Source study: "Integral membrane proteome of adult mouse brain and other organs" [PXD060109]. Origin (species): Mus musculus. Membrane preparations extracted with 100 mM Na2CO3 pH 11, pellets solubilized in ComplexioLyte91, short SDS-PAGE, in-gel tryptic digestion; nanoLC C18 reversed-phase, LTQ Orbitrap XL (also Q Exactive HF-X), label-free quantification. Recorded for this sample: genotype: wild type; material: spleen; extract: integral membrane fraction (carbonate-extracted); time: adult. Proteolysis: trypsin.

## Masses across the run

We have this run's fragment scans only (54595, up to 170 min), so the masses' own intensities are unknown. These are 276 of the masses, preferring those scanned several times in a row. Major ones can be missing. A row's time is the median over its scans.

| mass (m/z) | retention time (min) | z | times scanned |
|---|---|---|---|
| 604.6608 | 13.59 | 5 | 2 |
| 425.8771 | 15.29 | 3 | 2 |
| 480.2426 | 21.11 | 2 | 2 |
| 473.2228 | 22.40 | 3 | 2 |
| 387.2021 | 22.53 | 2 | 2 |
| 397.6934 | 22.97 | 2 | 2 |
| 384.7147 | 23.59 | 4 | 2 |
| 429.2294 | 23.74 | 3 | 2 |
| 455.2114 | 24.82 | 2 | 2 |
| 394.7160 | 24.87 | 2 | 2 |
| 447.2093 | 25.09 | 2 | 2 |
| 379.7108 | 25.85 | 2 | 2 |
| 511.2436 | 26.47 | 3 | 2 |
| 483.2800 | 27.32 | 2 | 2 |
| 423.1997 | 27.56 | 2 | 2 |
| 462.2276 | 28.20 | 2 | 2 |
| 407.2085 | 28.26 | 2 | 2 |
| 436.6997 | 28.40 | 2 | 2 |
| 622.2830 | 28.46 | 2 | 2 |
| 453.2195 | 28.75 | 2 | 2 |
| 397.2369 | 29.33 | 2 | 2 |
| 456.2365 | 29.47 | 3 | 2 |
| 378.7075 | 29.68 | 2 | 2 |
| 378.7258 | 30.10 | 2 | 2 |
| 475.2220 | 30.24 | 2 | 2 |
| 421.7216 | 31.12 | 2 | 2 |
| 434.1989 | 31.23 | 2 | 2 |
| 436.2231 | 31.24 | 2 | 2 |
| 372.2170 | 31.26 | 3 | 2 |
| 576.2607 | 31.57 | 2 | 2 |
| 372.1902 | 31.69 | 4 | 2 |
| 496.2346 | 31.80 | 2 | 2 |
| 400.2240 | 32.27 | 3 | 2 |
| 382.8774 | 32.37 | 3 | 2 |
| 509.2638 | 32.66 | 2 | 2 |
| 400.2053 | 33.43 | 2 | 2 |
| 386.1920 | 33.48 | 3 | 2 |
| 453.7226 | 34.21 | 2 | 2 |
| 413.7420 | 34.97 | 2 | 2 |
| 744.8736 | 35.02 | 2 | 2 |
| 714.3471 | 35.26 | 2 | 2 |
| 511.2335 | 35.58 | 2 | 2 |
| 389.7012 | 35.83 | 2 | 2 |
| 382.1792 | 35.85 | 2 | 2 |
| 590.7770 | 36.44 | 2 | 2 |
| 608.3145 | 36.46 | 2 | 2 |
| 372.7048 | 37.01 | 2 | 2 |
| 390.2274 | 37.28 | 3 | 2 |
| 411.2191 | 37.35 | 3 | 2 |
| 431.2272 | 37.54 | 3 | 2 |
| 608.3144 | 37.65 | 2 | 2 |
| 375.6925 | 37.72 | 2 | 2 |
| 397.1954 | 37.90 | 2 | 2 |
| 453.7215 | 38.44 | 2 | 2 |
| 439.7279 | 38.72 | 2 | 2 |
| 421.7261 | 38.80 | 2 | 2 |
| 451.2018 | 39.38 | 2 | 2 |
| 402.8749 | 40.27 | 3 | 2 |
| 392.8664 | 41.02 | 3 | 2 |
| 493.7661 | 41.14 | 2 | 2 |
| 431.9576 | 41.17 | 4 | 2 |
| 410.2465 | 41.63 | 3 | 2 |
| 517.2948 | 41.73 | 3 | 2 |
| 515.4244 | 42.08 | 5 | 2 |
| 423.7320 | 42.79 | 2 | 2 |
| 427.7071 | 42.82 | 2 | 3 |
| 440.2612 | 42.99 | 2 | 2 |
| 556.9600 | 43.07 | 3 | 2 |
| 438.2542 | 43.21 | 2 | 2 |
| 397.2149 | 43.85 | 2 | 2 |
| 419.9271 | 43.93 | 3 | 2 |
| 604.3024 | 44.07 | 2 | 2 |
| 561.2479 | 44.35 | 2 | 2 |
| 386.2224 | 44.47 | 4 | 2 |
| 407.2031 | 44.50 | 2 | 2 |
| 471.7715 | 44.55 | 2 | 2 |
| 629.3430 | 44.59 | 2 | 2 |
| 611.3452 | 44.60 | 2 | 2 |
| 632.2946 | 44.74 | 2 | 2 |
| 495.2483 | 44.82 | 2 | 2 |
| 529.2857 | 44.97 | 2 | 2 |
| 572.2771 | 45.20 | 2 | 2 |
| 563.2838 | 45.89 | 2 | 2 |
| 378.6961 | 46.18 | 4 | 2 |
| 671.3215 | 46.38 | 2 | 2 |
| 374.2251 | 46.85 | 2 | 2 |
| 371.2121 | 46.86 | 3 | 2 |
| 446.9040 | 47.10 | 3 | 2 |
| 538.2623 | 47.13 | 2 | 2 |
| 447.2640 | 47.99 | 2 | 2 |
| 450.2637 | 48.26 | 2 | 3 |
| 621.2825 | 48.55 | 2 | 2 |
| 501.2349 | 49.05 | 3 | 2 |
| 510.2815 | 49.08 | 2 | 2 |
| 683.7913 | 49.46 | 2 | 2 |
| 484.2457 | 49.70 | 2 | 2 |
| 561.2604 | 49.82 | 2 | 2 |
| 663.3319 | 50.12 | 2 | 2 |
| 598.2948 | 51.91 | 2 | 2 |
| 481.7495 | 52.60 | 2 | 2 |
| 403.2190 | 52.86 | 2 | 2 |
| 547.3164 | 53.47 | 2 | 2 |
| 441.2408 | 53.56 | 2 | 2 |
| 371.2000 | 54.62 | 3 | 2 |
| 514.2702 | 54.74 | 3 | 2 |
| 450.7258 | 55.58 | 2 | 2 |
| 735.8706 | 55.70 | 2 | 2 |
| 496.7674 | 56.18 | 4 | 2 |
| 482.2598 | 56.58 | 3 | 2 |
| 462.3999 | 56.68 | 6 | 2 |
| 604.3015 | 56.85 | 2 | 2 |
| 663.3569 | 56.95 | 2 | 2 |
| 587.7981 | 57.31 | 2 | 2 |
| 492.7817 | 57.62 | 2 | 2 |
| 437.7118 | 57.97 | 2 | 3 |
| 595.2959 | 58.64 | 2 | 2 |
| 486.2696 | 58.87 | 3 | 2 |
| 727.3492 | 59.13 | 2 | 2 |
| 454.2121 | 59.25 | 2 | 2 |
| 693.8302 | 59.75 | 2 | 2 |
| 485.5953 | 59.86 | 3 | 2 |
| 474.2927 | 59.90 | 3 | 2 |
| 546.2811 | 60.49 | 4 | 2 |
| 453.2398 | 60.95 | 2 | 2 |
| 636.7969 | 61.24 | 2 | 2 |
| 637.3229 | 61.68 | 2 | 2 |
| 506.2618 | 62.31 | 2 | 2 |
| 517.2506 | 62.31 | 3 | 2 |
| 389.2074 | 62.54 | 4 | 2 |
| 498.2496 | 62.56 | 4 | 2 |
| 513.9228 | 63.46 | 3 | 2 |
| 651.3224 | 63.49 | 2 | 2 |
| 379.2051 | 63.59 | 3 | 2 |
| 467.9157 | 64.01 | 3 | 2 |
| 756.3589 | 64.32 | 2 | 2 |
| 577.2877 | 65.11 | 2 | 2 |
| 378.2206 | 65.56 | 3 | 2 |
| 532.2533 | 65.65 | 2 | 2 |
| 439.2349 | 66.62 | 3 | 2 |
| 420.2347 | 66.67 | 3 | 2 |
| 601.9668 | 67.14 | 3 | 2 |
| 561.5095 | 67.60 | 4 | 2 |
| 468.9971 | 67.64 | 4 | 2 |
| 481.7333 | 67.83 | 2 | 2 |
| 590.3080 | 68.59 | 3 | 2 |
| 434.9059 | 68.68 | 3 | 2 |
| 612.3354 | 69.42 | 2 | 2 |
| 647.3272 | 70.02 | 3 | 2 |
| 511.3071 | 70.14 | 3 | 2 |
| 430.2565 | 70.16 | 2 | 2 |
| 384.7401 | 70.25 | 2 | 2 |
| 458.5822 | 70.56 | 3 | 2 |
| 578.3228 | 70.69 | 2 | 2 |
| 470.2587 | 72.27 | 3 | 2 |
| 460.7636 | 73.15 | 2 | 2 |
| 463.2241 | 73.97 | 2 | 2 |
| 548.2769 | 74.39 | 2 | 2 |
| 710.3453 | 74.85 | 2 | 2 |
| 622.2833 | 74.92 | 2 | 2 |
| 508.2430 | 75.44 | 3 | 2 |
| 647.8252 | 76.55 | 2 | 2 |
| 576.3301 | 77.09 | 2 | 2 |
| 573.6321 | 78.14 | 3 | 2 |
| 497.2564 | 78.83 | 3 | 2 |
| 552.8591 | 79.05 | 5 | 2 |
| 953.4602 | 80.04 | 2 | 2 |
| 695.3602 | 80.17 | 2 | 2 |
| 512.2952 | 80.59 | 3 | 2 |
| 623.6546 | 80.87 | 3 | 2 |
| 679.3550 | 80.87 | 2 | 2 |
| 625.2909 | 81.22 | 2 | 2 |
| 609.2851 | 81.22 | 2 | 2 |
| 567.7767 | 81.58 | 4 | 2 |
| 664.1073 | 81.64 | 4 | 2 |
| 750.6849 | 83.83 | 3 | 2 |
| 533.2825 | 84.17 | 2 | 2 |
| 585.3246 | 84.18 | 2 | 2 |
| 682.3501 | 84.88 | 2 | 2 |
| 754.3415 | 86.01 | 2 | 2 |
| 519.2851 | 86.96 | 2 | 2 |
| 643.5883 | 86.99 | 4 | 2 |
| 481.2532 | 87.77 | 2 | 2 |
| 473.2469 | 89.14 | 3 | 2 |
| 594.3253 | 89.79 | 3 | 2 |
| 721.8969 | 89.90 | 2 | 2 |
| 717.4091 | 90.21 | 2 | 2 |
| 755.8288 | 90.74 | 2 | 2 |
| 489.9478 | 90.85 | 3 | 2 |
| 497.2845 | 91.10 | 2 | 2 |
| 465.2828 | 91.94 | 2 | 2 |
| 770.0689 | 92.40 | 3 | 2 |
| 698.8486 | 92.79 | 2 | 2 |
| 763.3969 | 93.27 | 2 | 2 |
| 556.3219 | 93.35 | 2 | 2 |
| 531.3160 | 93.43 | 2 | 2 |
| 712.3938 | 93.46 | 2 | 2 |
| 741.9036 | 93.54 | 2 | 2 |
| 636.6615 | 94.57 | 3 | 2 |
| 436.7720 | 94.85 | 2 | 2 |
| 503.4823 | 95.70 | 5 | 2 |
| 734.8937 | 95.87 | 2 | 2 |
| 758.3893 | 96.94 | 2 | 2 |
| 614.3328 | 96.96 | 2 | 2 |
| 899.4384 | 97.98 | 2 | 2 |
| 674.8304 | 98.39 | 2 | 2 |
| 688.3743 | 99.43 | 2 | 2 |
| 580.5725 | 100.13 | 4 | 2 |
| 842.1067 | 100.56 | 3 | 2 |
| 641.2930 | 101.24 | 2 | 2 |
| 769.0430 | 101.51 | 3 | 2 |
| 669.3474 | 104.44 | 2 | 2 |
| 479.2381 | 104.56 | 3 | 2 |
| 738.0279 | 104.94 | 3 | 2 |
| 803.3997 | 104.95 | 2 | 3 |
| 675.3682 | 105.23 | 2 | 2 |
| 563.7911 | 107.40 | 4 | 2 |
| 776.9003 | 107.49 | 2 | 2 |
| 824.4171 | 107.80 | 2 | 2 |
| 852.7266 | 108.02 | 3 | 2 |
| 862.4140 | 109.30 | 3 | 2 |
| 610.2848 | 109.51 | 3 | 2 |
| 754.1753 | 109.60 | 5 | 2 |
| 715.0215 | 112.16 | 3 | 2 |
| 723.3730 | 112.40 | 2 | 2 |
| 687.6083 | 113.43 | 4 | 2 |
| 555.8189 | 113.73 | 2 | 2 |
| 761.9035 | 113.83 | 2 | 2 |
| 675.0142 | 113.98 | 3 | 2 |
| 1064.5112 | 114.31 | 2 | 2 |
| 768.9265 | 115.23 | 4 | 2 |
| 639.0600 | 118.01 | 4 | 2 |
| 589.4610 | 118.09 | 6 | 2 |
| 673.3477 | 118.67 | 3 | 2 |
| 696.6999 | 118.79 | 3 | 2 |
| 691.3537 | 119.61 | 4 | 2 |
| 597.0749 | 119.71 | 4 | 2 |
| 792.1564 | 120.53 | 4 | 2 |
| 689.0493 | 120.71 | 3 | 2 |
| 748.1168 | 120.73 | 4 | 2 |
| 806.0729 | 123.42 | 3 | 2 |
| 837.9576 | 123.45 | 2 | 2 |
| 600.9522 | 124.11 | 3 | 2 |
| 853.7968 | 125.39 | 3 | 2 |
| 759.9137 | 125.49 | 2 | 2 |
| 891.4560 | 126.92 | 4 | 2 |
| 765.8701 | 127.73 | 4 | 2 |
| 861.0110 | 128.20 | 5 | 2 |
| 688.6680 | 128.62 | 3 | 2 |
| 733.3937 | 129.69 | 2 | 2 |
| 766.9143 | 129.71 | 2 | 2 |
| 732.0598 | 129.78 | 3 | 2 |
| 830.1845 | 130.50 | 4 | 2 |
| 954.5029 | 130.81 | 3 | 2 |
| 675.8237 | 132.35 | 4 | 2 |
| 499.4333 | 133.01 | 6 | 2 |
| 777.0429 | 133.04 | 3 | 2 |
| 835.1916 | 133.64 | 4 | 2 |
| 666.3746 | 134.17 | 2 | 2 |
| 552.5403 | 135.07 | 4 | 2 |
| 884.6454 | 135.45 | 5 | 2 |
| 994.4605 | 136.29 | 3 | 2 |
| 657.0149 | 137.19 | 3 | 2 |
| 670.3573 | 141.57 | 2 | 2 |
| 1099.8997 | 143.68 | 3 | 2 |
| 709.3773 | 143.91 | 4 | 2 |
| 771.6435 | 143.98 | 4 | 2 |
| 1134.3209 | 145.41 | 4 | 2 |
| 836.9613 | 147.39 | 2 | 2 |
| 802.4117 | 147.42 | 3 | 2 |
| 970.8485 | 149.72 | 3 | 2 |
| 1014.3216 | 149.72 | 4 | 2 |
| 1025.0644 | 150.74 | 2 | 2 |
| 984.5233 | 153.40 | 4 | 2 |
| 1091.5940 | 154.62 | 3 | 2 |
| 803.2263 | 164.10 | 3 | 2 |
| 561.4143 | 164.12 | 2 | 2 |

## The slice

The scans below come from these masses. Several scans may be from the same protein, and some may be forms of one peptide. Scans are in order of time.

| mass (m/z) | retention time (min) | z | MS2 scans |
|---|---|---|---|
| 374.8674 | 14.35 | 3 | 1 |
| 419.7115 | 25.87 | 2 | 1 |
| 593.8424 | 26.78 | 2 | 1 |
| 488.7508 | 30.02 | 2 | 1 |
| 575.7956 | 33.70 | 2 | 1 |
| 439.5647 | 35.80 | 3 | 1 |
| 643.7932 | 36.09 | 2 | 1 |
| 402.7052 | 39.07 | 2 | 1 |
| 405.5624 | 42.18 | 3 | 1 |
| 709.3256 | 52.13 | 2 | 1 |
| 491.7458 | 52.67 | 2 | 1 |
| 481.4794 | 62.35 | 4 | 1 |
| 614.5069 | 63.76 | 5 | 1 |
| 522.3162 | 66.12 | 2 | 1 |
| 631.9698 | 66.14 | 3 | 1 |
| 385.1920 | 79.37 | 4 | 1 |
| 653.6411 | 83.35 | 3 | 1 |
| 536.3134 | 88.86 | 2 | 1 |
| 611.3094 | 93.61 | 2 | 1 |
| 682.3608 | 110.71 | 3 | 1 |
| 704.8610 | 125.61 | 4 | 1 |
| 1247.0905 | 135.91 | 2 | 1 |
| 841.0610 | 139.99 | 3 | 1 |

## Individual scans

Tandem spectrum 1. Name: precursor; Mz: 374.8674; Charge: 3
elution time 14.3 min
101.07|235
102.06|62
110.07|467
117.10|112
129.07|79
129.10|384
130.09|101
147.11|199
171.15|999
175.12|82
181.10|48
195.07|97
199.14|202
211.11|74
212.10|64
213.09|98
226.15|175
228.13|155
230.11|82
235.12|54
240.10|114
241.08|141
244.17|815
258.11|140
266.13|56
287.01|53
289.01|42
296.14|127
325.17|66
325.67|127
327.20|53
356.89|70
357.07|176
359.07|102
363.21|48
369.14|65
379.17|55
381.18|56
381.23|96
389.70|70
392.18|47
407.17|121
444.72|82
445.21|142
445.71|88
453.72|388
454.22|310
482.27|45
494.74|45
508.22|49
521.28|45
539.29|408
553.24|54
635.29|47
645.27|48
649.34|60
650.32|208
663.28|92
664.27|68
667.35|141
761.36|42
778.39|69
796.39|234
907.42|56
Assignment: VVQEQGTHPK - near certain, 99%
From: Myosin-9 (Myh9, Q8VDD5)
Peak labels: 171.15 a2; 244.17 y2; 110.07 Imm-H; 539.29 y5; 453.72 y8-H2O^2; 129.10 y1-H2O; 454.22 y8-NH3^2; 101.07 Imm-Q; 796.39 y7; 650.32 y6-NH3; 199.14 b2; 147.11 y1; 226.15 y2-H2O; 228.13 internal-VQ; 667.35 y6; 258.11 internal-QE; 296.14 internal-GTH; 325.67 y6-NH3^2; 240.10 internal-QE-H2O; 130.09 y1-NH3; 230.11 internal-QE-CO; 389.70 y7-H2O^2; 778.39 y7-H2O; 325.17 y6-H2O^2; 102.06 Imm-E; 649.34 y6-H2O; 907.42 y8-NH3; 235.12 internal-HP; 327.20 b3; 363.21 y3-H2O; 482.27 y4; 521.28 y5-H2O

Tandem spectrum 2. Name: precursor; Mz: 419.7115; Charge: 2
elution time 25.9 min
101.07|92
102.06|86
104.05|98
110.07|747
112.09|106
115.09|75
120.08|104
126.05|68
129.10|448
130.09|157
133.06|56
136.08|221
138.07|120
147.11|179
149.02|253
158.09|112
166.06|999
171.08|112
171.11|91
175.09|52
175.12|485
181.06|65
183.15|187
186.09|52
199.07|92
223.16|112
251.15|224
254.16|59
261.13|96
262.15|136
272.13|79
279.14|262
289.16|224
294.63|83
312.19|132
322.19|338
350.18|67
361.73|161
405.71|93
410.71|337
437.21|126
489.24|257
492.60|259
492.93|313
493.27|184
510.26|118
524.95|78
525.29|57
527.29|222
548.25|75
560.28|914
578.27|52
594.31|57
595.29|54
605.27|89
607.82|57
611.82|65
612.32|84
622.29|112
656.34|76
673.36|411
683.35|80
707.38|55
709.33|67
Assignment: (fo)-HLAAENR - very likely, 90%
From: Myosin-9 (Myh9, Q8VDD5)
Peak labels: 166.06 b1; 560.28 y5; 110.07 Imm-H; 175.12 y1; 673.36 y6; 322.19 a3; 410.71 precursor-H2O^2; 279.14 b2; 489.24 y4; 289.16 y2; 251.15 a2; 138.07 a1; 158.09 y1-NH3; 112.09 Imm-R-NH3; 261.13 b2-H2O; 102.06 Imm-E; 272.13 y2-NH3; 656.34 y6-NH3; 350.18 b3

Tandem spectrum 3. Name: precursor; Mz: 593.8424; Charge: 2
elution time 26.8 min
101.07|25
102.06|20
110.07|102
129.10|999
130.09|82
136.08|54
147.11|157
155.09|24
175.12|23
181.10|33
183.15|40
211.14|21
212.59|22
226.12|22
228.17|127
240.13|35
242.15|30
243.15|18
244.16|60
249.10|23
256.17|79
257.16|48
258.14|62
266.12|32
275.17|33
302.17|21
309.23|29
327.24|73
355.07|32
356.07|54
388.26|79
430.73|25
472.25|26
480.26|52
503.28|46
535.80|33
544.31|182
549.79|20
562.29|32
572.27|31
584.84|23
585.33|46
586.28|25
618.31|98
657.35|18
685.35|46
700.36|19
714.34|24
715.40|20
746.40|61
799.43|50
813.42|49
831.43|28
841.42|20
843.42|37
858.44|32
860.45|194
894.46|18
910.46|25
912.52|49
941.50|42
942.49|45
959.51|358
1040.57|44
Assignment: VKVNKDDIQK - near certain, 99%
From: Myosin-9 (Myh9, Q8VDD5)
Peak labels: 129.10 y1-H2O; 959.51 y8; 860.45 y7; 544.31 y9^2; 147.11 y1; 228.17 b2; 618.31 y5; 130.09 y1-NH3; 388.26 y3; 327.24 b3; 258.14 y2-NH3; 746.40 y6; 480.26 y8^2; 799.43 b7; 912.52 b8; 257.16 y2-H2O; 503.28 y4; 585.33 precursor-NH3^2; 942.49 y8-NH3; 1040.57 b9; 941.50 y8-H2O; 843.42 y7-NH3; 275.17 y2; 535.80 y9-NH3^2; 242.15 internal-IQ; 309.23 b3-H2O; 101.07 Imm-Q; 430.73 y7^2; 584.84 precursor-H2O^2; 211.14 b2-NH3; 243.15 internal-NK

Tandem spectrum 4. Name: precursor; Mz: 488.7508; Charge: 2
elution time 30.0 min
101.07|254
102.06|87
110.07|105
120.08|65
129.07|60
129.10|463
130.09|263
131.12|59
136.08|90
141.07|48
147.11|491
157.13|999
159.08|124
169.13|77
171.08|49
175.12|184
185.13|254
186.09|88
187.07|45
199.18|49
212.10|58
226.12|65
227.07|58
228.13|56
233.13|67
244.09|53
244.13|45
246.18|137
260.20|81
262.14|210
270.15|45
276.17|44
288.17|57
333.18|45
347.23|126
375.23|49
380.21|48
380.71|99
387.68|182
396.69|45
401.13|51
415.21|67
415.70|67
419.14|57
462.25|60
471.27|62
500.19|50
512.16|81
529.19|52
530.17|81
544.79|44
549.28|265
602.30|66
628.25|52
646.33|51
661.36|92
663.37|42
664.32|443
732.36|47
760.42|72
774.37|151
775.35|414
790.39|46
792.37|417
Assignment: ALQDSDTVK - near certain, 99%
From: Torsin-1A-interacting protein 2 (Tor1aip2, Q8BYU6)
Peak labels: 157.13 a2; 147.11 y1; 129.10 y1-H2O; 664.32 y6; 792.37 y7; 775.35 y7-NH3; 549.28 y5; 130.09 y1-NH3; 185.13 b2; 101.07 Imm-Q; 387.68 y7-H2O^2; 774.37 y7-H2O; 246.18 y2; 347.23 y3; 462.25 y4; 419.14 internal-DSDT; 244.09 internal-QD; 396.69 y7^2

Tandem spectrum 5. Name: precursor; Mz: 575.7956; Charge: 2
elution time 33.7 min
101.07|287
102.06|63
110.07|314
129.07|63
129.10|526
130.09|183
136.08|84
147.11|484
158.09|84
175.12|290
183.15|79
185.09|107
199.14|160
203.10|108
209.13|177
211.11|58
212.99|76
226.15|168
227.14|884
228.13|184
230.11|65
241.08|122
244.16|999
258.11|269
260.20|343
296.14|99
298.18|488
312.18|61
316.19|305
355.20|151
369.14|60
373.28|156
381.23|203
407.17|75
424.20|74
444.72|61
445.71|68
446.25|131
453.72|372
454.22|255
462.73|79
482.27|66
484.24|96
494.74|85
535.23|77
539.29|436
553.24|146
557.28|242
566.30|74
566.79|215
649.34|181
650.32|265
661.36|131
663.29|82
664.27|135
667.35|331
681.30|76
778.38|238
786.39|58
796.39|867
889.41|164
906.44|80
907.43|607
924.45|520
Compared with scan 1, this peptide measures about 28.00 Da heavier. The peaks in common include that scan's y1, y2, y4, y5, y6 and y7. Moved by the same mass: scan 1's b2 to 227.14, b3 to 355.20.
Assignment: (fo)-VVQEQGTHPK - very likely, 90%
From: Myosin-9 (Myh9, Q8VDD5)
Peak labels: 244.16 y2; 227.14 b2; 796.39 y7; 907.43 b8; 129.10 y1-H2O; 924.45 y8; 147.11 y1; 539.29 y5; 453.72 y8-H2O^2; 667.35 y6; 110.07 Imm-H; 101.07 Imm-Q; 258.11 internal-QE; 650.32 y6-NH3; 454.22 b8^2; 778.38 y7-H2O; 566.79 precursor-H2O^2; 381.23 y3; 228.13 internal-VQ; 130.09 y1-NH3; 649.34 y6-H2O; 209.13 b2-H2O; 226.15 y2-H2O; 889.41 b8-H2O; 199.14 a2; 355.20 b3; 296.14 internal-GTH; 484.24 b4; 906.44 y8-H2O; 462.73 y8^2; 424.20 internal-QGTH; 445.71 b8-NH3^2; 482.27 y4; 230.11 internal-QE-CO; 102.06 Imm-E

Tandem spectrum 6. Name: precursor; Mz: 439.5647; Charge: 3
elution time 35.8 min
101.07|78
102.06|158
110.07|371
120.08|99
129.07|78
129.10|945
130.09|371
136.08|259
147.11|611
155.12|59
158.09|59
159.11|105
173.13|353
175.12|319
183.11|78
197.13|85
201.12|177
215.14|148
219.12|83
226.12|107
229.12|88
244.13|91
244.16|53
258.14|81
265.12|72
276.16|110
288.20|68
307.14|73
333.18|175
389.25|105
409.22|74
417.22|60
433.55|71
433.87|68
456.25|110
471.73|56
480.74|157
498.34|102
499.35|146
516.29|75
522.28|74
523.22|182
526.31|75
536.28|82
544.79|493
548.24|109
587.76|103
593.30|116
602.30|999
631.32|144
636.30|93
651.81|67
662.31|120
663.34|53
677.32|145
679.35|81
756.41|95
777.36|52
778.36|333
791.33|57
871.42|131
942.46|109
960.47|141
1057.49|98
Assignment: unidentified

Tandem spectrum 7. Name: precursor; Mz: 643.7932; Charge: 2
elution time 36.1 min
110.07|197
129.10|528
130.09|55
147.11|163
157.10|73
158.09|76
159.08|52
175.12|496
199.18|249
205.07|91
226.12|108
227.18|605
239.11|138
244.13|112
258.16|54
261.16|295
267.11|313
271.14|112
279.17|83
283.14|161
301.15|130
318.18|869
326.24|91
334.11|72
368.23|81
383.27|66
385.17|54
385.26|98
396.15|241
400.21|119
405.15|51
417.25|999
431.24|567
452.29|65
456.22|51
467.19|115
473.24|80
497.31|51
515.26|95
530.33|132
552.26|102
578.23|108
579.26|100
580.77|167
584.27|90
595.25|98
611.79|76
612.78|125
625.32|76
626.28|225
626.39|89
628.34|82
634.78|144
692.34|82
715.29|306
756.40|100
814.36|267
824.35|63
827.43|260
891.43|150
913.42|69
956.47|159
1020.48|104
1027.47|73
Assignment: (fo)-THEAQIQEM(ox)R - likely, 80% / T(fo)HEAQIQEM(ox)R - long shot, 5%
From: Myosin-9 (Myh9, Q8VDD5)
Peak labels, taking the likeliest candidate: 175.12 y1; 267.11 b2; 827.43 y7-CH4SO; 396.15 b3; 110.07 Imm-H; 891.43 y7; 634.78 precursor-H2O^2; 239.11 a2; 467.19 b4; 1020.48 y8; 756.40 y6-CH4SO; 579.26 y4; 595.25 b5; 515.26 y4-CH4SO; 692.34 y5; 628.34 y5-CH4SO; 611.79 precursor-CH4SO^2; 158.09 y1-NH3; 258.16 y2-CH4SO

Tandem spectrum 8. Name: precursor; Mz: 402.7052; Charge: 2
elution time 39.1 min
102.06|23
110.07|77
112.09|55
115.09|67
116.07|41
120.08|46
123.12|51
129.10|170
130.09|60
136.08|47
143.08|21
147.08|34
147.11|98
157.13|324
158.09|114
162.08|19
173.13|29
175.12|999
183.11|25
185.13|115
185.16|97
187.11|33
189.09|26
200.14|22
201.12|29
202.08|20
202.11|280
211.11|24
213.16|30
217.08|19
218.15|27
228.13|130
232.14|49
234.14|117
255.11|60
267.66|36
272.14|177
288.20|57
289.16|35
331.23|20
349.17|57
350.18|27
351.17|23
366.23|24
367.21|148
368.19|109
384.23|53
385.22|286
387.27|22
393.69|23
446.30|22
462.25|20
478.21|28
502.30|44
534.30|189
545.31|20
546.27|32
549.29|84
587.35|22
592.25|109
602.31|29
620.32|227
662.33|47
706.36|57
Assignment: VINMDGR - toss-up, 50%
From: ATP-binding cassette sub-family D member 2 (Abcd2, Q61285), if the peptide is right
Peak labels: 175.12 y1; 158.09 y1-NH3; 592.25 y5; 185.16 a2; 112.09 Imm-R-NH3; 232.14 y2; 213.16 b2; 478.21 y4; 393.69 precursor-H2O^2

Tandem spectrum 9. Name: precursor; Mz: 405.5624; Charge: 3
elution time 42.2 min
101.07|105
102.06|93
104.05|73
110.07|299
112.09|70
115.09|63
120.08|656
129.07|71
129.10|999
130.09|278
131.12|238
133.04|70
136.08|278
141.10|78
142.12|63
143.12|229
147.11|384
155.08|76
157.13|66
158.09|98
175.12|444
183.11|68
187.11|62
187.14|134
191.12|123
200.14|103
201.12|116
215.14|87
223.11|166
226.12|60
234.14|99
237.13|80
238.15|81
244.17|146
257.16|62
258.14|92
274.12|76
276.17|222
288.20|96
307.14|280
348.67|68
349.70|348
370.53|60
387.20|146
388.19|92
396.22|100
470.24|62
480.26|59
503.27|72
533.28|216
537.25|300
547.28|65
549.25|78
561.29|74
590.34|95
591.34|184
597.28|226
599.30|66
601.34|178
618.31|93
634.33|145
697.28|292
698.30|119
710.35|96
Assignment: (fo)-VKVNKDDIQK - long shot, 30% / VKVNK(fo)DDIQK - long shot, 5%
From: Myosin-9 (Myh9, Q8VDD5), if the peptide is right
Peak labels, taking the likeliest candidate: 129.10 y1-H2O; 147.11 y1; 130.09 y1-NH3; 101.07 Imm-Q; 618.31 y5; 258.14 y2-NH3; 238.15 b2-H2O; 503.27 y4; 257.16 y2-H2O; 480.26 y8^2

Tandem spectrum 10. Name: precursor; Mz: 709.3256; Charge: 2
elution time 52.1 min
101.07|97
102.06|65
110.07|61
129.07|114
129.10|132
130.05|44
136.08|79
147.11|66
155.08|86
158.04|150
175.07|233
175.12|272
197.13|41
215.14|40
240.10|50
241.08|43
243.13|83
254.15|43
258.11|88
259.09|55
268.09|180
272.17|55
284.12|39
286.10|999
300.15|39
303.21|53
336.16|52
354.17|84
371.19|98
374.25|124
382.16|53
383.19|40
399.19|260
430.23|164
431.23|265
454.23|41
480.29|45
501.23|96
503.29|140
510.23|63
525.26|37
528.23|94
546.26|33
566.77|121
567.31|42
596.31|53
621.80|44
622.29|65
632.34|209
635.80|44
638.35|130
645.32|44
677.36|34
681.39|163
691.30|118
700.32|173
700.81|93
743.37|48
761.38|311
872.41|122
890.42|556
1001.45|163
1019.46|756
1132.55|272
Assignment: (fo)-EQLEEEEEAKR - very likely, 90%
From: Myosin-9 (Myh9, Q8VDD5)
Peak labels: 286.10 b2; 1019.46 y8; 890.42 y7; 761.38 y6; 175.12 y1; 1132.55 y9; 399.19 b3; 632.34 y5; 268.09 b2-H2O; 700.32 precursor-H2O^2; 1001.45 y8-H2O; 158.04 b1; 503.29 y4; 374.25 y3; 872.41 y7-H2O; 566.77 y9^2; 371.19 a3; 101.07 Imm-Q; 501.23 y8-H2O^2; 528.23 b4; 700.81 precursor-NH3^2; 258.11 a2; 243.13 internal-LE; 102.06 Imm-E; 622.29 y10-NH3^2; 510.23 y8^2; 259.09 internal-EE; 303.21 y2; 382.16 b3-NH3; 743.37 y6-H2O; 621.80 y10-H2O^2; 130.05 a1; 241.08 internal-EE-H2O; 215.14 internal-LE-CO

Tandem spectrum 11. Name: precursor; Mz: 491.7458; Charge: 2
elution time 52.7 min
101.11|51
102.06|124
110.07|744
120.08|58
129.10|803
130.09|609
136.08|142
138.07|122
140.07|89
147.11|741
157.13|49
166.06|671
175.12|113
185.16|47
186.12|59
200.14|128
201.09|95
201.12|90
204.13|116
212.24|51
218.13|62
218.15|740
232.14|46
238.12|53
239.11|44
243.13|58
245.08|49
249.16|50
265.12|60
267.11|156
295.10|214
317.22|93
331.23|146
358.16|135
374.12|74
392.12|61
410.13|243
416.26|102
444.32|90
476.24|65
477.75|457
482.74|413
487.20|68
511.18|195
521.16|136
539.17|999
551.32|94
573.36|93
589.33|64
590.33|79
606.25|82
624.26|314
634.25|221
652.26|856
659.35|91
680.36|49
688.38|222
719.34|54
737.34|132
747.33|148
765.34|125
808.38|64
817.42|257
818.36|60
Assignment: (fo)-HEDELLAK - very likely, 90%
From: Myosin-9 (Myh9, Q8VDD5)
Peak labels: 539.17 b4; 652.26 b5; 129.10 y1-H2O; 110.07 Imm-H; 147.11 y1; 218.15 y2; 166.06 b1; 130.09 y1-NH3; 482.74 precursor-H2O^2; 624.26 a5; 817.42 y7; 410.13 b3; 688.38 y6; 634.25 b5-H2O; 295.10 b2; 511.18 a4; 267.11 a2; 747.33 b6-H2O; 331.23 y3; 521.16 b4-H2O; 358.16 internal-DEL; 737.34 a6; 200.14 y2-H2O; 765.34 b6; 102.06 Imm-E; 138.07 a1; 573.36 y5; 201.12 y2-NH3; 444.32 y4; 374.12 internal-EDE; 487.20 internal-EDEL; 392.12 b3-H2O; 818.36 b7-H2O; 243.13 internal-EL; 101.11 Imm-K; 245.08 internal-ED

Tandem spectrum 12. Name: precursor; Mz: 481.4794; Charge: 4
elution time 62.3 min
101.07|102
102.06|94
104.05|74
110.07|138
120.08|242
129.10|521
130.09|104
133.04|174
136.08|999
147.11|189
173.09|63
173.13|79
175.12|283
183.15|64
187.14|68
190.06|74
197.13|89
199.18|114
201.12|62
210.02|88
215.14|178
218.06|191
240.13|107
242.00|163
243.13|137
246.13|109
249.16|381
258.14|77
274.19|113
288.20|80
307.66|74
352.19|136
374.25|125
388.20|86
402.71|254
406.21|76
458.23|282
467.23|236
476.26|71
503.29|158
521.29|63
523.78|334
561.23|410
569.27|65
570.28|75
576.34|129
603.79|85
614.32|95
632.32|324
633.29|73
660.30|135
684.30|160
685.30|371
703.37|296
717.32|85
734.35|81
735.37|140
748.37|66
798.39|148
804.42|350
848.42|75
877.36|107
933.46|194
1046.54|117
Assignment: KMEDGVGC(cam)LETAEEAKR - near certain, 99%
From: Myosin-9 (Myh9, Q8VDD5)
Peak labels: 561.23 b5; 804.42 y7; 523.78 y9^2; 703.37 y6; 175.12 y1; 458.23 y8-H2O^2; 402.71 y7^2; 467.23 y8^2; 933.46 y8; 133.04 Imm-C(cam); 503.29 y4; 352.19 y6^2; 660.30 b6; 374.25 y3; 1046.54 y9; 877.36 b8; 614.32 y5-H2O; 102.06 Imm-E; 603.79 y10^2; 717.32 b7; 307.66 y5-H2O^2; 104.05 Imm-M

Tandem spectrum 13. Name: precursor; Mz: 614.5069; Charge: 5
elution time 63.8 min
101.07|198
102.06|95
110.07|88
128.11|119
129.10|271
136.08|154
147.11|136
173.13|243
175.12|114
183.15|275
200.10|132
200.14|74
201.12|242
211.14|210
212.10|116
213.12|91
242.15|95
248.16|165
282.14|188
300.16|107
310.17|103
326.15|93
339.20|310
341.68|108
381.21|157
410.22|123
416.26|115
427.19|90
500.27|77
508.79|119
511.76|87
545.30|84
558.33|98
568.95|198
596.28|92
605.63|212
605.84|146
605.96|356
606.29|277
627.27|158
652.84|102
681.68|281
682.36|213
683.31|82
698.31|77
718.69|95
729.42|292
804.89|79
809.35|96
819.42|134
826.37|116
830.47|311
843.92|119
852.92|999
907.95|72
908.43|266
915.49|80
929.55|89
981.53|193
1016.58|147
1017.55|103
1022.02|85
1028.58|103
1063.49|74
Assignment: VTPNNTAEAQPLQPTSDLKEDHHEIGAR - very likely, 90%
From: Torsin-1A-interacting protein 2 (Tor1aip2, Q8BYU6)
Peak labels: 852.92 y15^2; 339.20 internal-QPL; 681.68 y18^3; 908.43 y16-NH3^2; 173.13 a2; 201.12 b2; 682.36 y6; 568.95 y15^3; 101.07 Imm-Q; 282.14 internal-EIG-H2O; 627.27 internal-PNNTAE; 819.42 y7; 410.22 y7^2; 843.92 y15-H2O^2; 416.26 y4; 175.12 y1; 341.68 y6^2; 300.16 internal-EIG; 652.84 y11^2; 242.15 internal-IGA; 102.06 Imm-E; 326.15 internal-PNN; 427.19 internal-TPNN; 110.07 Imm-H; 1022.02 y18^2; 545.30 y5; 1063.49 y9; 907.95 y16-H2O^2

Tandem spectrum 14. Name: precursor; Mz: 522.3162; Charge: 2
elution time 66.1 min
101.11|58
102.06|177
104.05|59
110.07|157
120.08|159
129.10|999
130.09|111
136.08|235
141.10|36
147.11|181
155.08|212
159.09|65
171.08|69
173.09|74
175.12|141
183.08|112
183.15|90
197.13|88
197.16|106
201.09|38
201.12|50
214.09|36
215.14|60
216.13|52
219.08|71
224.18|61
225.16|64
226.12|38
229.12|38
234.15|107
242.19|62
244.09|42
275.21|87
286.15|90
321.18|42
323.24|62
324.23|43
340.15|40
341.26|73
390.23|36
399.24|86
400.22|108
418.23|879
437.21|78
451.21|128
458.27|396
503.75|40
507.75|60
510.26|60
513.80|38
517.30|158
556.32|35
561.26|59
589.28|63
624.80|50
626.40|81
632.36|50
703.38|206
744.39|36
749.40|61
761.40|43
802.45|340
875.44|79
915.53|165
Assignment: KLVWVPSSK - near certain, 99%
From: Myosin-9 (Myh9, Q8VDD5)
Peak labels: 129.10 y1-H2O; 418.23 y4; 458.27 y8^2; 802.45 y7; 703.38 y6; 147.11 y1; 915.53 y8; 517.30 y5; 130.09 y1-NH3; 400.22 y4-H2O; 234.15 y2; 286.15 internal-VW; 197.13 internal-VP; 399.24 internal-LVW; 626.40 b5; 341.26 b3; 159.09 Imm-W; 225.16 b2-NH3; 242.19 b2; 323.24 b3-H2O; 224.18 b2-H2O; 101.11 a1; 216.13 y2-H2O; 324.23 b3-NH3; 321.18 y3; 513.80 precursor-NH3^2

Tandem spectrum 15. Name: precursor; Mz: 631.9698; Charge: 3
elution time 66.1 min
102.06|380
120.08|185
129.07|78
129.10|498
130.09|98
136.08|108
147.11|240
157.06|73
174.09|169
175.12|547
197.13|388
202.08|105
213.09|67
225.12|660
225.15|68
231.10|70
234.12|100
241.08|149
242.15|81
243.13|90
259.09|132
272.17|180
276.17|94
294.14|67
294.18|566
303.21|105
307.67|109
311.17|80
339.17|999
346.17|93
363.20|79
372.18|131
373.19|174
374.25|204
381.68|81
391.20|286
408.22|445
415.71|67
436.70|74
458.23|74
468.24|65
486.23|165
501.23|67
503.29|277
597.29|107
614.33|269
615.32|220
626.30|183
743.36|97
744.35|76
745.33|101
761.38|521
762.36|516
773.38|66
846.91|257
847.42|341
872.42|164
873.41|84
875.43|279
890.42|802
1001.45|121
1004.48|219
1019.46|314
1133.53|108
Compared with scan 10, this peptide measures about 476.25 Da heavier. The peaks in common include that scan's y1, y2, y3, y4, y6, y7 and y8. Shifted by that mass: scan 10's b2 to 762.36 (b6 here), b3 to 875.43 (b7 here), b4 to 1004.48 (b8 here).
Assignment: NSFREQLEEEEEAKR - near certain, 99%
From: Myosin-9 (Myh9, Q8VDD5)
Peak labels: 890.42 y7; 225.12 internal-LE-H2O; 175.12 y1; 761.38 y6; 762.36 b6; 102.06 Imm-E; 1019.46 y8; 875.43 b7; 503.29 y4; 614.33 y5-H2O; 846.91 y13^2; 615.32 y5-NH3; 1004.48 b8; 374.25 y3; 120.08 Imm-F; 626.30 precursor-NH3^3; 174.09 a2; 872.42 y7-H2O; 241.08 internal-EE-H2O; 259.09 internal-EE; 372.18 y6-H2O^2; 1001.45 y8-H2O; 307.67 y5-H2O^2; 1133.53 b9; 202.08 b2; 303.21 y2; 745.33 b6-NH3; 743.36 y6-H2O; 243.13 internal-LE; 873.41 y7-NH3; 242.15 internal-QL; 381.68 b6^2; 744.35 b6-H2O; 436.70 y7-H2O^2; 231.10 internal-EE-CO; 501.23 y8-H2O^2; 773.38 y12^2

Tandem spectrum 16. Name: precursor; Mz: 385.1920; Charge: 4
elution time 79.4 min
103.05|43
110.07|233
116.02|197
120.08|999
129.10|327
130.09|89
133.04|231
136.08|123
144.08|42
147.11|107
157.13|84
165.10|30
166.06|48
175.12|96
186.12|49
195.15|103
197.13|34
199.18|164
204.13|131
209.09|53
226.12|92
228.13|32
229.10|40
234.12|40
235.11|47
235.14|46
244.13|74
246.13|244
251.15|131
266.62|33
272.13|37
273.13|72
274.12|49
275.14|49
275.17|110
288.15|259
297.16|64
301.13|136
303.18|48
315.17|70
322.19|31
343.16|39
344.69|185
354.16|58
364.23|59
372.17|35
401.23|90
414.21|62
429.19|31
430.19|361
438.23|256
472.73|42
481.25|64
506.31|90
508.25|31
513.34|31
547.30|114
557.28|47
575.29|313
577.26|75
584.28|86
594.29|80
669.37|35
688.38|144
Assignment: DKADFC(cam)IIHYAGK - near certain, 99%
From: Myosin-9 (Myh9, Q8VDD5) (or a close relative)
Peak labels: 120.08 Imm-F; 430.19 b4; 129.10 y1-H2O; 575.29 y5; 288.15 y5^2; 438.23 y4; 246.13 internal-C(cam)I-CO; 110.07 Imm-H; 133.04 Imm-C(cam); 344.69 y6^2; 688.38 y6; 301.13 internal-HY; 251.15 internal-IH; 204.13 y2; 136.08 Imm-Y; 275.17 y3; 147.11 y1; 226.12 b2-H2O; 401.23 y7^2; 130.09 y1-NH3; 577.26 b5; 244.13 b2; 273.13 internal-HY-CO; 315.17 b3; 481.25 y8^2; 297.16 b3-H2O; 414.21 internal-IHY; 364.23 internal-IIH; 186.12 y2-H2O; 274.12 internal-C(cam)I; 235.11 internal-YA; 472.73 y8-NH3^2; 372.17 internal-HYA; 429.19 internal-HYAG

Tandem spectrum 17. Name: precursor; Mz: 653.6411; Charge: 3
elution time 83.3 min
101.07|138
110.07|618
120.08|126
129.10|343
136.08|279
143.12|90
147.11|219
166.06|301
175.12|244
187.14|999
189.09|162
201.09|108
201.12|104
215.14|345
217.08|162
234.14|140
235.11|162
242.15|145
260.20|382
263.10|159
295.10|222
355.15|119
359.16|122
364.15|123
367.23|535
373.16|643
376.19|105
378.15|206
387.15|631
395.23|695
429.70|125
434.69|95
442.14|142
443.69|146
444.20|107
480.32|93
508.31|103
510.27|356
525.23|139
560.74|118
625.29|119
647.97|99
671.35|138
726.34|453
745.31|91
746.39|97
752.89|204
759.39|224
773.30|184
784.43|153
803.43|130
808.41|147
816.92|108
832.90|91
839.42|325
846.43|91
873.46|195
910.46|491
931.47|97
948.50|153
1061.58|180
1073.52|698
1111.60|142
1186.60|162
Assignment: (fo)-HEM(ox)PPHIYAITDTAYR - likely, 75%
From: Myosin-9 (Myh9, Q8VDD5), if the peptide is right
Peak labels: 187.14 internal-IT-CO; 1073.52 y9; 387.15 b6^2; 110.07 Imm-H; 910.46 y8; 726.34 y6; 510.27 y4; 215.14 internal-IT; 839.42 y7; 166.06 b1; 136.08 Imm-Y; 175.12 y1; 759.39 y13^2; 295.10 b2; 378.15 b6-H2O^2; 773.30 b6; 235.11 internal-YA; 1186.60 y10; 189.09 internal-TD-CO; 217.08 internal-TD; 443.69 b7^2; 442.14 b3; 525.23 b8^2; 625.29 y5; 560.74 b9^2; 647.97 precursor-NH3^3; 434.69 b7-H2O^2; 832.90 y14^2

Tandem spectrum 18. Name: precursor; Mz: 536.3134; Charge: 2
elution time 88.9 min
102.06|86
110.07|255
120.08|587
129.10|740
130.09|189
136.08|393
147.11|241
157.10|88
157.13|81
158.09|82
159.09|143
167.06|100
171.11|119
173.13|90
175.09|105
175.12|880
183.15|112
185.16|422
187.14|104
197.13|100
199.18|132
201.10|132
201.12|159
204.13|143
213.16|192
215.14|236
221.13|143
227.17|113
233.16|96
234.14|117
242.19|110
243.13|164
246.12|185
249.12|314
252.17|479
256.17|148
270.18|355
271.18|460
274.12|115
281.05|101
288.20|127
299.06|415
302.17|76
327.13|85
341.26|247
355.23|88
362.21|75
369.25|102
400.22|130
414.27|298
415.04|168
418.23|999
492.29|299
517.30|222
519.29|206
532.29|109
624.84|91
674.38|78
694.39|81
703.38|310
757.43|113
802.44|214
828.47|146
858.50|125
Compared with scan 14, this peptide measures about 27.99 Da heavier. Recurring here: that scan's y1, y2, y4, y5, y6 and y7. Shifted by that mass: scan 14's b2 to 270.18, b3 to 369.25.
Assignment: K(fo)LVWVPSSK - very likely, 85%
From: Myosin-9 (Myh9, Q8VDD5)
Peak labels: 418.23 y4; 129.10 a1; 252.17 b2-H2O; 270.18 b2; 703.38 y6; 341.26 a3; 147.11 y1; 517.30 y5; 802.44 y7; 130.09 y1-NH3; 159.09 Imm-W; 201.10 y4-NH3^2; 400.22 y4-H2O; 234.14 y2; 242.19 a2; 369.25 b3

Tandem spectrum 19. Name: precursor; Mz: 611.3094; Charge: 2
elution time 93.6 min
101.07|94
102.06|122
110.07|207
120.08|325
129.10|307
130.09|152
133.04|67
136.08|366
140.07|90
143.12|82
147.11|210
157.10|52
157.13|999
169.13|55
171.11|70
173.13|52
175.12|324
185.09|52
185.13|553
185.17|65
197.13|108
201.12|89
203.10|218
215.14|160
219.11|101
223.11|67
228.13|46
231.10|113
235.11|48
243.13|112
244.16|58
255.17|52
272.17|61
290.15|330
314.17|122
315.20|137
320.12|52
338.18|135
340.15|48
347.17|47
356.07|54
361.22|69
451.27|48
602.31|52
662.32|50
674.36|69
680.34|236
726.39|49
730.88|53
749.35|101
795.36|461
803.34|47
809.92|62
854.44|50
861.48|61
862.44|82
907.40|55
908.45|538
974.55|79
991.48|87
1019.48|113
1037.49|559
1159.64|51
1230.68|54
Assignment: ALELDS(fo)NLYR - very likely, 85%
From: Myosin-9 (Myh9, Q8VDD5)
Peak labels: 157.13 a2; 1037.49 y8; 185.13 b2; 908.45 y7; 795.36 y6; 136.08 Imm-Y; 175.12 y1; 680.34 y5; 215.14 internal-LE-CO; 338.18 y2; 314.17 b3; 102.06 Imm-E; 1019.48 y8-H2O; 243.13 internal-LE; 602.31 precursor-H2O^2; 662.32 y5-H2O; 451.27 y3; 228.13 internal-NL

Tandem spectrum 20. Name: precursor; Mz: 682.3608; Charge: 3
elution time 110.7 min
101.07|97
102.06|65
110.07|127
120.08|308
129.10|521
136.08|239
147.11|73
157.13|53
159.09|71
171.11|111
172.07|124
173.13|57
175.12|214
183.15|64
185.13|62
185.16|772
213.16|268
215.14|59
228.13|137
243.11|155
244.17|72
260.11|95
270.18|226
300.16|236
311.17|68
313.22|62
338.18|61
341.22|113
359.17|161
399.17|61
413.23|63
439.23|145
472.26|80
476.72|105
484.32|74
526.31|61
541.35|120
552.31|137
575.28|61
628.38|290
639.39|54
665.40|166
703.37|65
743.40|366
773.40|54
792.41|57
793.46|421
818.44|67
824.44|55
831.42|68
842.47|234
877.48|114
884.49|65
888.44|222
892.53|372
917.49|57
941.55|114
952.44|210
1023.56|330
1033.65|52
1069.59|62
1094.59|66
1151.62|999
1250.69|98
Assignment: GNALQYETVQVVDSGPVLR - near certain, 99%
From: Plexin-A4 (Plxna4, Q80UG2)
Peak labels: 743.40 y7; 628.38 y6; 136.08 Imm-Y; 842.47 y8; 175.12 y1; 243.11 b3; 172.07 b2; 541.35 y5; 941.55 y9; 101.07 Imm-Q; 484.32 y4; 102.06 Imm-E; 1069.59 y10; 338.18 b4-H2O; 526.31 y10-H2O^2
Probable second peptide in the scan: IVGAMVQIITYR (2+, m/z 682.39): 213.16 b2; 270.18 b3; 341.22 b4; 439.23 y3; 472.26 b5; 552.31 y4; 665.40 y5; 793.46 y6; 892.53 y7; 1023.56 y8; 1151.62 y10; 1250.69 y11

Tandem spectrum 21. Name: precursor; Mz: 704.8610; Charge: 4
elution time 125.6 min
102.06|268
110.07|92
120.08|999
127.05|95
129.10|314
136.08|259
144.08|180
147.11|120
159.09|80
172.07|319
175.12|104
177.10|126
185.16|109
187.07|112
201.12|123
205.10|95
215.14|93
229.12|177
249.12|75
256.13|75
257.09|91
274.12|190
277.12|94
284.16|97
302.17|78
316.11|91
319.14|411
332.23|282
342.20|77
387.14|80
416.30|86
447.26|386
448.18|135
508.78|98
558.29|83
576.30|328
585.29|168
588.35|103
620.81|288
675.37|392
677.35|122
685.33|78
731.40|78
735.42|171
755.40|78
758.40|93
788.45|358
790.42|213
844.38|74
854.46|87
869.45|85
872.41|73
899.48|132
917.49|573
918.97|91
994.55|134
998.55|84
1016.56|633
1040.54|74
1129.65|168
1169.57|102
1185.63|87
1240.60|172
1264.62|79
Assignment: NGFEPASLKEEVGEEAIVELVEN(deam)GKK - near certain, 98%
From: Myosin-9 (Myh9, Q8VDD5)
Peak labels: 120.08 Imm-F; 1016.56 y9; 917.49 y8; 319.14 b3; 675.37 y6; 447.26 y4; 788.45 y7; 576.30 y5; 172.07 b2; 129.10 y1-H2O; 332.23 y3; 102.06 Imm-E; 790.42 y22^3; 144.08 a2; 229.12 internal-EV; 1129.65 y10; 448.18 b4; 899.48 y8-H2O; 177.10 internal-GF-CO; 201.12 internal-SL; 147.11 y1; 187.07 internal-GE; 508.78 y9^2; 205.10 internal-GF; 277.12 internal-FE; 758.40 y14^2; 316.11 internal-GEE; 998.55 y9-H2O; 558.29 y5-H2O; 342.20 internal-IVE; 256.13 internal-PAS; 249.12 internal-FE-CO

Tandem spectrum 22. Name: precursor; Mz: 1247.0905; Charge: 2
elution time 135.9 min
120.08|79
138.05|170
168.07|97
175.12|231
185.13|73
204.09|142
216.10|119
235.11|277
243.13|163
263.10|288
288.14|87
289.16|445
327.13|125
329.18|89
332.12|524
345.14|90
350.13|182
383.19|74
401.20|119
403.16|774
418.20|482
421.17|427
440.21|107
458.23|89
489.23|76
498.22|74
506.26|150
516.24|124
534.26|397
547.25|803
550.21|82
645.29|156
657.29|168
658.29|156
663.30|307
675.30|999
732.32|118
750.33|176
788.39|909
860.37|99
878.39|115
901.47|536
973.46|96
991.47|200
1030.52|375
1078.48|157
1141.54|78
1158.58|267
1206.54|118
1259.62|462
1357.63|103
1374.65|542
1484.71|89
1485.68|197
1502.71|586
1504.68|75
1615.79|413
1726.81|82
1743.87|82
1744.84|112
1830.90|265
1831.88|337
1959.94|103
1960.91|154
Assignment: DFSALESQLQDTQELLQEENR - near certain, 99%
From: Myosin-9 (Myh9, Q8VDD5)
Peak labels: 675.30 y5; 788.39 y6; 547.25 y4; 403.16 b4-H2O; 1502.71 y12; 1374.65 y11; 901.47 y7; 332.12 b3-H2O; 418.20 y3; 1259.62 y10; 289.16 y2; 421.17 b4; 1615.79 y13; 534.26 b5; 1030.52 y8; 663.30 b6; 263.10 b2; 235.11 a2; 1158.58 y9; 1830.90 y15; 175.12 y1; 991.47 b9; 1485.68 y12-NH3; 350.13 b3; 750.33 b7; 657.29 y5-H2O; 243.13 internal-LE; 658.29 y5-NH3; 645.29 b6-H2O; 506.26 a5; 327.13 internal-ESQ-H2O; 516.24 b5-H2O; 216.10 internal-SQ; 401.20 internal-SALE; 732.32 b7-H2O; 878.39 b8; 1959.94 y16; 1357.63 y11-NH3; 860.37 b8-H2O; 973.46 b9-H2O; 345.14 internal-ESQ; 329.18 internal-SQL; 458.23 internal-LESQ; 1726.81 y14-NH3; 120.08 Imm-F; 1141.54 y9-NH3; 185.13 internal-AL

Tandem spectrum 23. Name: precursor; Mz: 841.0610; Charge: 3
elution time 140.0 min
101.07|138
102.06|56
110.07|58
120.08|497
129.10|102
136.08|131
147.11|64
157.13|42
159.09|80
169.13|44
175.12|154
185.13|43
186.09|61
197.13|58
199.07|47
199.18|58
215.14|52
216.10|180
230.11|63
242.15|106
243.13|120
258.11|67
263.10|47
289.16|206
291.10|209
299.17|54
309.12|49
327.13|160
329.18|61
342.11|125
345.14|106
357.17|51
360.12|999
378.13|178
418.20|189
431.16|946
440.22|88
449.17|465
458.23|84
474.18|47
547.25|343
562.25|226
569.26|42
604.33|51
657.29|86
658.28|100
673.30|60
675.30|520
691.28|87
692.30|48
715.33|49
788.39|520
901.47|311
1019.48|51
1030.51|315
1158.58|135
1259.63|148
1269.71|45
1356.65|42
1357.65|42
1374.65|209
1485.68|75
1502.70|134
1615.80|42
Relative to scan 22, this peptide measures about 27.99 Da heavier. Recurring here: scan 22's y6, y7, y8, y9, y10, y11, y12 and y13. Shifted by that mass: that scan's b2 to 291.10, b3 to 378.13, b4 to 449.17, b5 to 562.25.
Assignment: (fo)-DFSALESQLQDTQELLQEENR - very likely, 85%
From: Myosin-9 (Myh9, Q8VDD5)
Peak labels: 360.12 b3-H2O; 431.16 b4-H2O; 675.30 y5; 788.39 y6; 120.08 Imm-F; 449.17 b4; 547.25 y4; 1030.51 y8; 901.47 y7; 562.25 b5; 291.10 b2; 1374.65 y11; 289.16 y2; 418.20 y3; 216.10 internal-SQ; 378.13 b3; 327.13 internal-ESQ-H2O; 175.12 y1; 1259.63 y10; 101.07 Imm-Q; 1158.58 y9; 1502.70 y12; 243.13 internal-LE; 242.15 internal-QL; 345.14 internal-ESQ; 658.28 y5-NH3; 657.29 y5-H2O; 458.23 internal-LESQ; 1485.68 y12-NH3; 258.11 internal-QE; 230.11 internal-TQ; 329.18 internal-SQL; 102.06 Imm-E; 215.14 internal-LE-CO; 357.17 internal-LQD; 263.10 a2; 474.18 internal-DTQE; 185.13 internal-AL; 1357.65 y11-H2O+i; 1615.80 y13; 157.13 internal-AL-CO; 1356.65 y11-H2O

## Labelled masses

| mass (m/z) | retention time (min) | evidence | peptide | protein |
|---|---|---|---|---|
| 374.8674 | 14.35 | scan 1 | VVQEQGTHPK | Myh9 |
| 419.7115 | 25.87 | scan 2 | (fo)-HLAAENR | Myh9 |
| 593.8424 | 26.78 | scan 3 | VKVNKDDIQK | Myh9 |
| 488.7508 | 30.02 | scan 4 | ALQDSDTVK | Tor1aip2 |
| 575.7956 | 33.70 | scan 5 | (fo)-VVQEQGTHPK | Myh9 |
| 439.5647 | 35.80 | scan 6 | unassigned | - |
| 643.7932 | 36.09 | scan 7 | (fo)-THEAQIQEM(ox)R (site uncertain) | Myh9 |
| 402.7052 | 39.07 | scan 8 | VINMDGR (only a guess) | Abcd2, if the peptide is right |
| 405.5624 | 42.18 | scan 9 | (fo)-VKVNKDDIQK (only a guess) | Myh9, if the peptide is right |
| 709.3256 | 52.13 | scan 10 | (fo)-EQLEEEEEAKR | Myh9 |
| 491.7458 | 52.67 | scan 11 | (fo)-HEDELLAK | Myh9 |
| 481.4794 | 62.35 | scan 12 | KMEDGVGC(cam)LETAEEAKR | Myh9 |
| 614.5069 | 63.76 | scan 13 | VTPNNTAEAQPLQPTSDLKEDHHEIGAR | Tor1aip2 |
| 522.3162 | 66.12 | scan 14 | KLVWVPSSK | Myh9 |
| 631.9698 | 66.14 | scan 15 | NSFREQLEEEEEAKR | Myh9 |
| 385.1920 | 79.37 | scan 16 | DKADFC(cam)IIHYAGK | Myh9 (or a close relative) |
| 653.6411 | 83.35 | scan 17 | (fo)-HEM(ox)PPHIYAITDTAYR (uncertain) | Myh9, if the peptide is right |
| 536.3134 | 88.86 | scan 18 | K(fo)LVWVPSSK | Myh9 |
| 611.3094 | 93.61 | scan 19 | ALELDS(fo)NLYR | Myh9 |
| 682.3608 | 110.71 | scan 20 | GNALQYETVQVVDSGPVLR | Plxna4 |
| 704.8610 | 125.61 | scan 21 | NGFEPASLKEEVGEEAIVELVEN(deam)GKK | Myh9 |
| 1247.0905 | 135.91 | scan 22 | DFSALESQLQDTQELLQEENR | Myh9 |
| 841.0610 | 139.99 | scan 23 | (fo)-DFSALESQLQDTQELLQEENR | Myh9 |

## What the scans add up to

- Scans 1, 2, 3, 5, 7, 10, 11, 12, 14, 15, 16, 18, 19, 21, 22 and 23: 13 peptides of Myosin-9 (Myh9, Q8VDD5). These scans cover residues 30-74, 546-555, 564-576, 746-755, 843-850, 861-867, 1182-1191, 1302-1322, 1339-1353 and 1372-1388 of its 1960 residues. 1 of the peptides could also come from a close relative. Scans 9 and 17 may belong here too.
- Scans 4 and 13: 2 peptides of Torsin-1A-interacting protein 2 (Tor1aip2, Q8BYU6). These scans cover residues 43-70 and 368-376 of its 502 residues.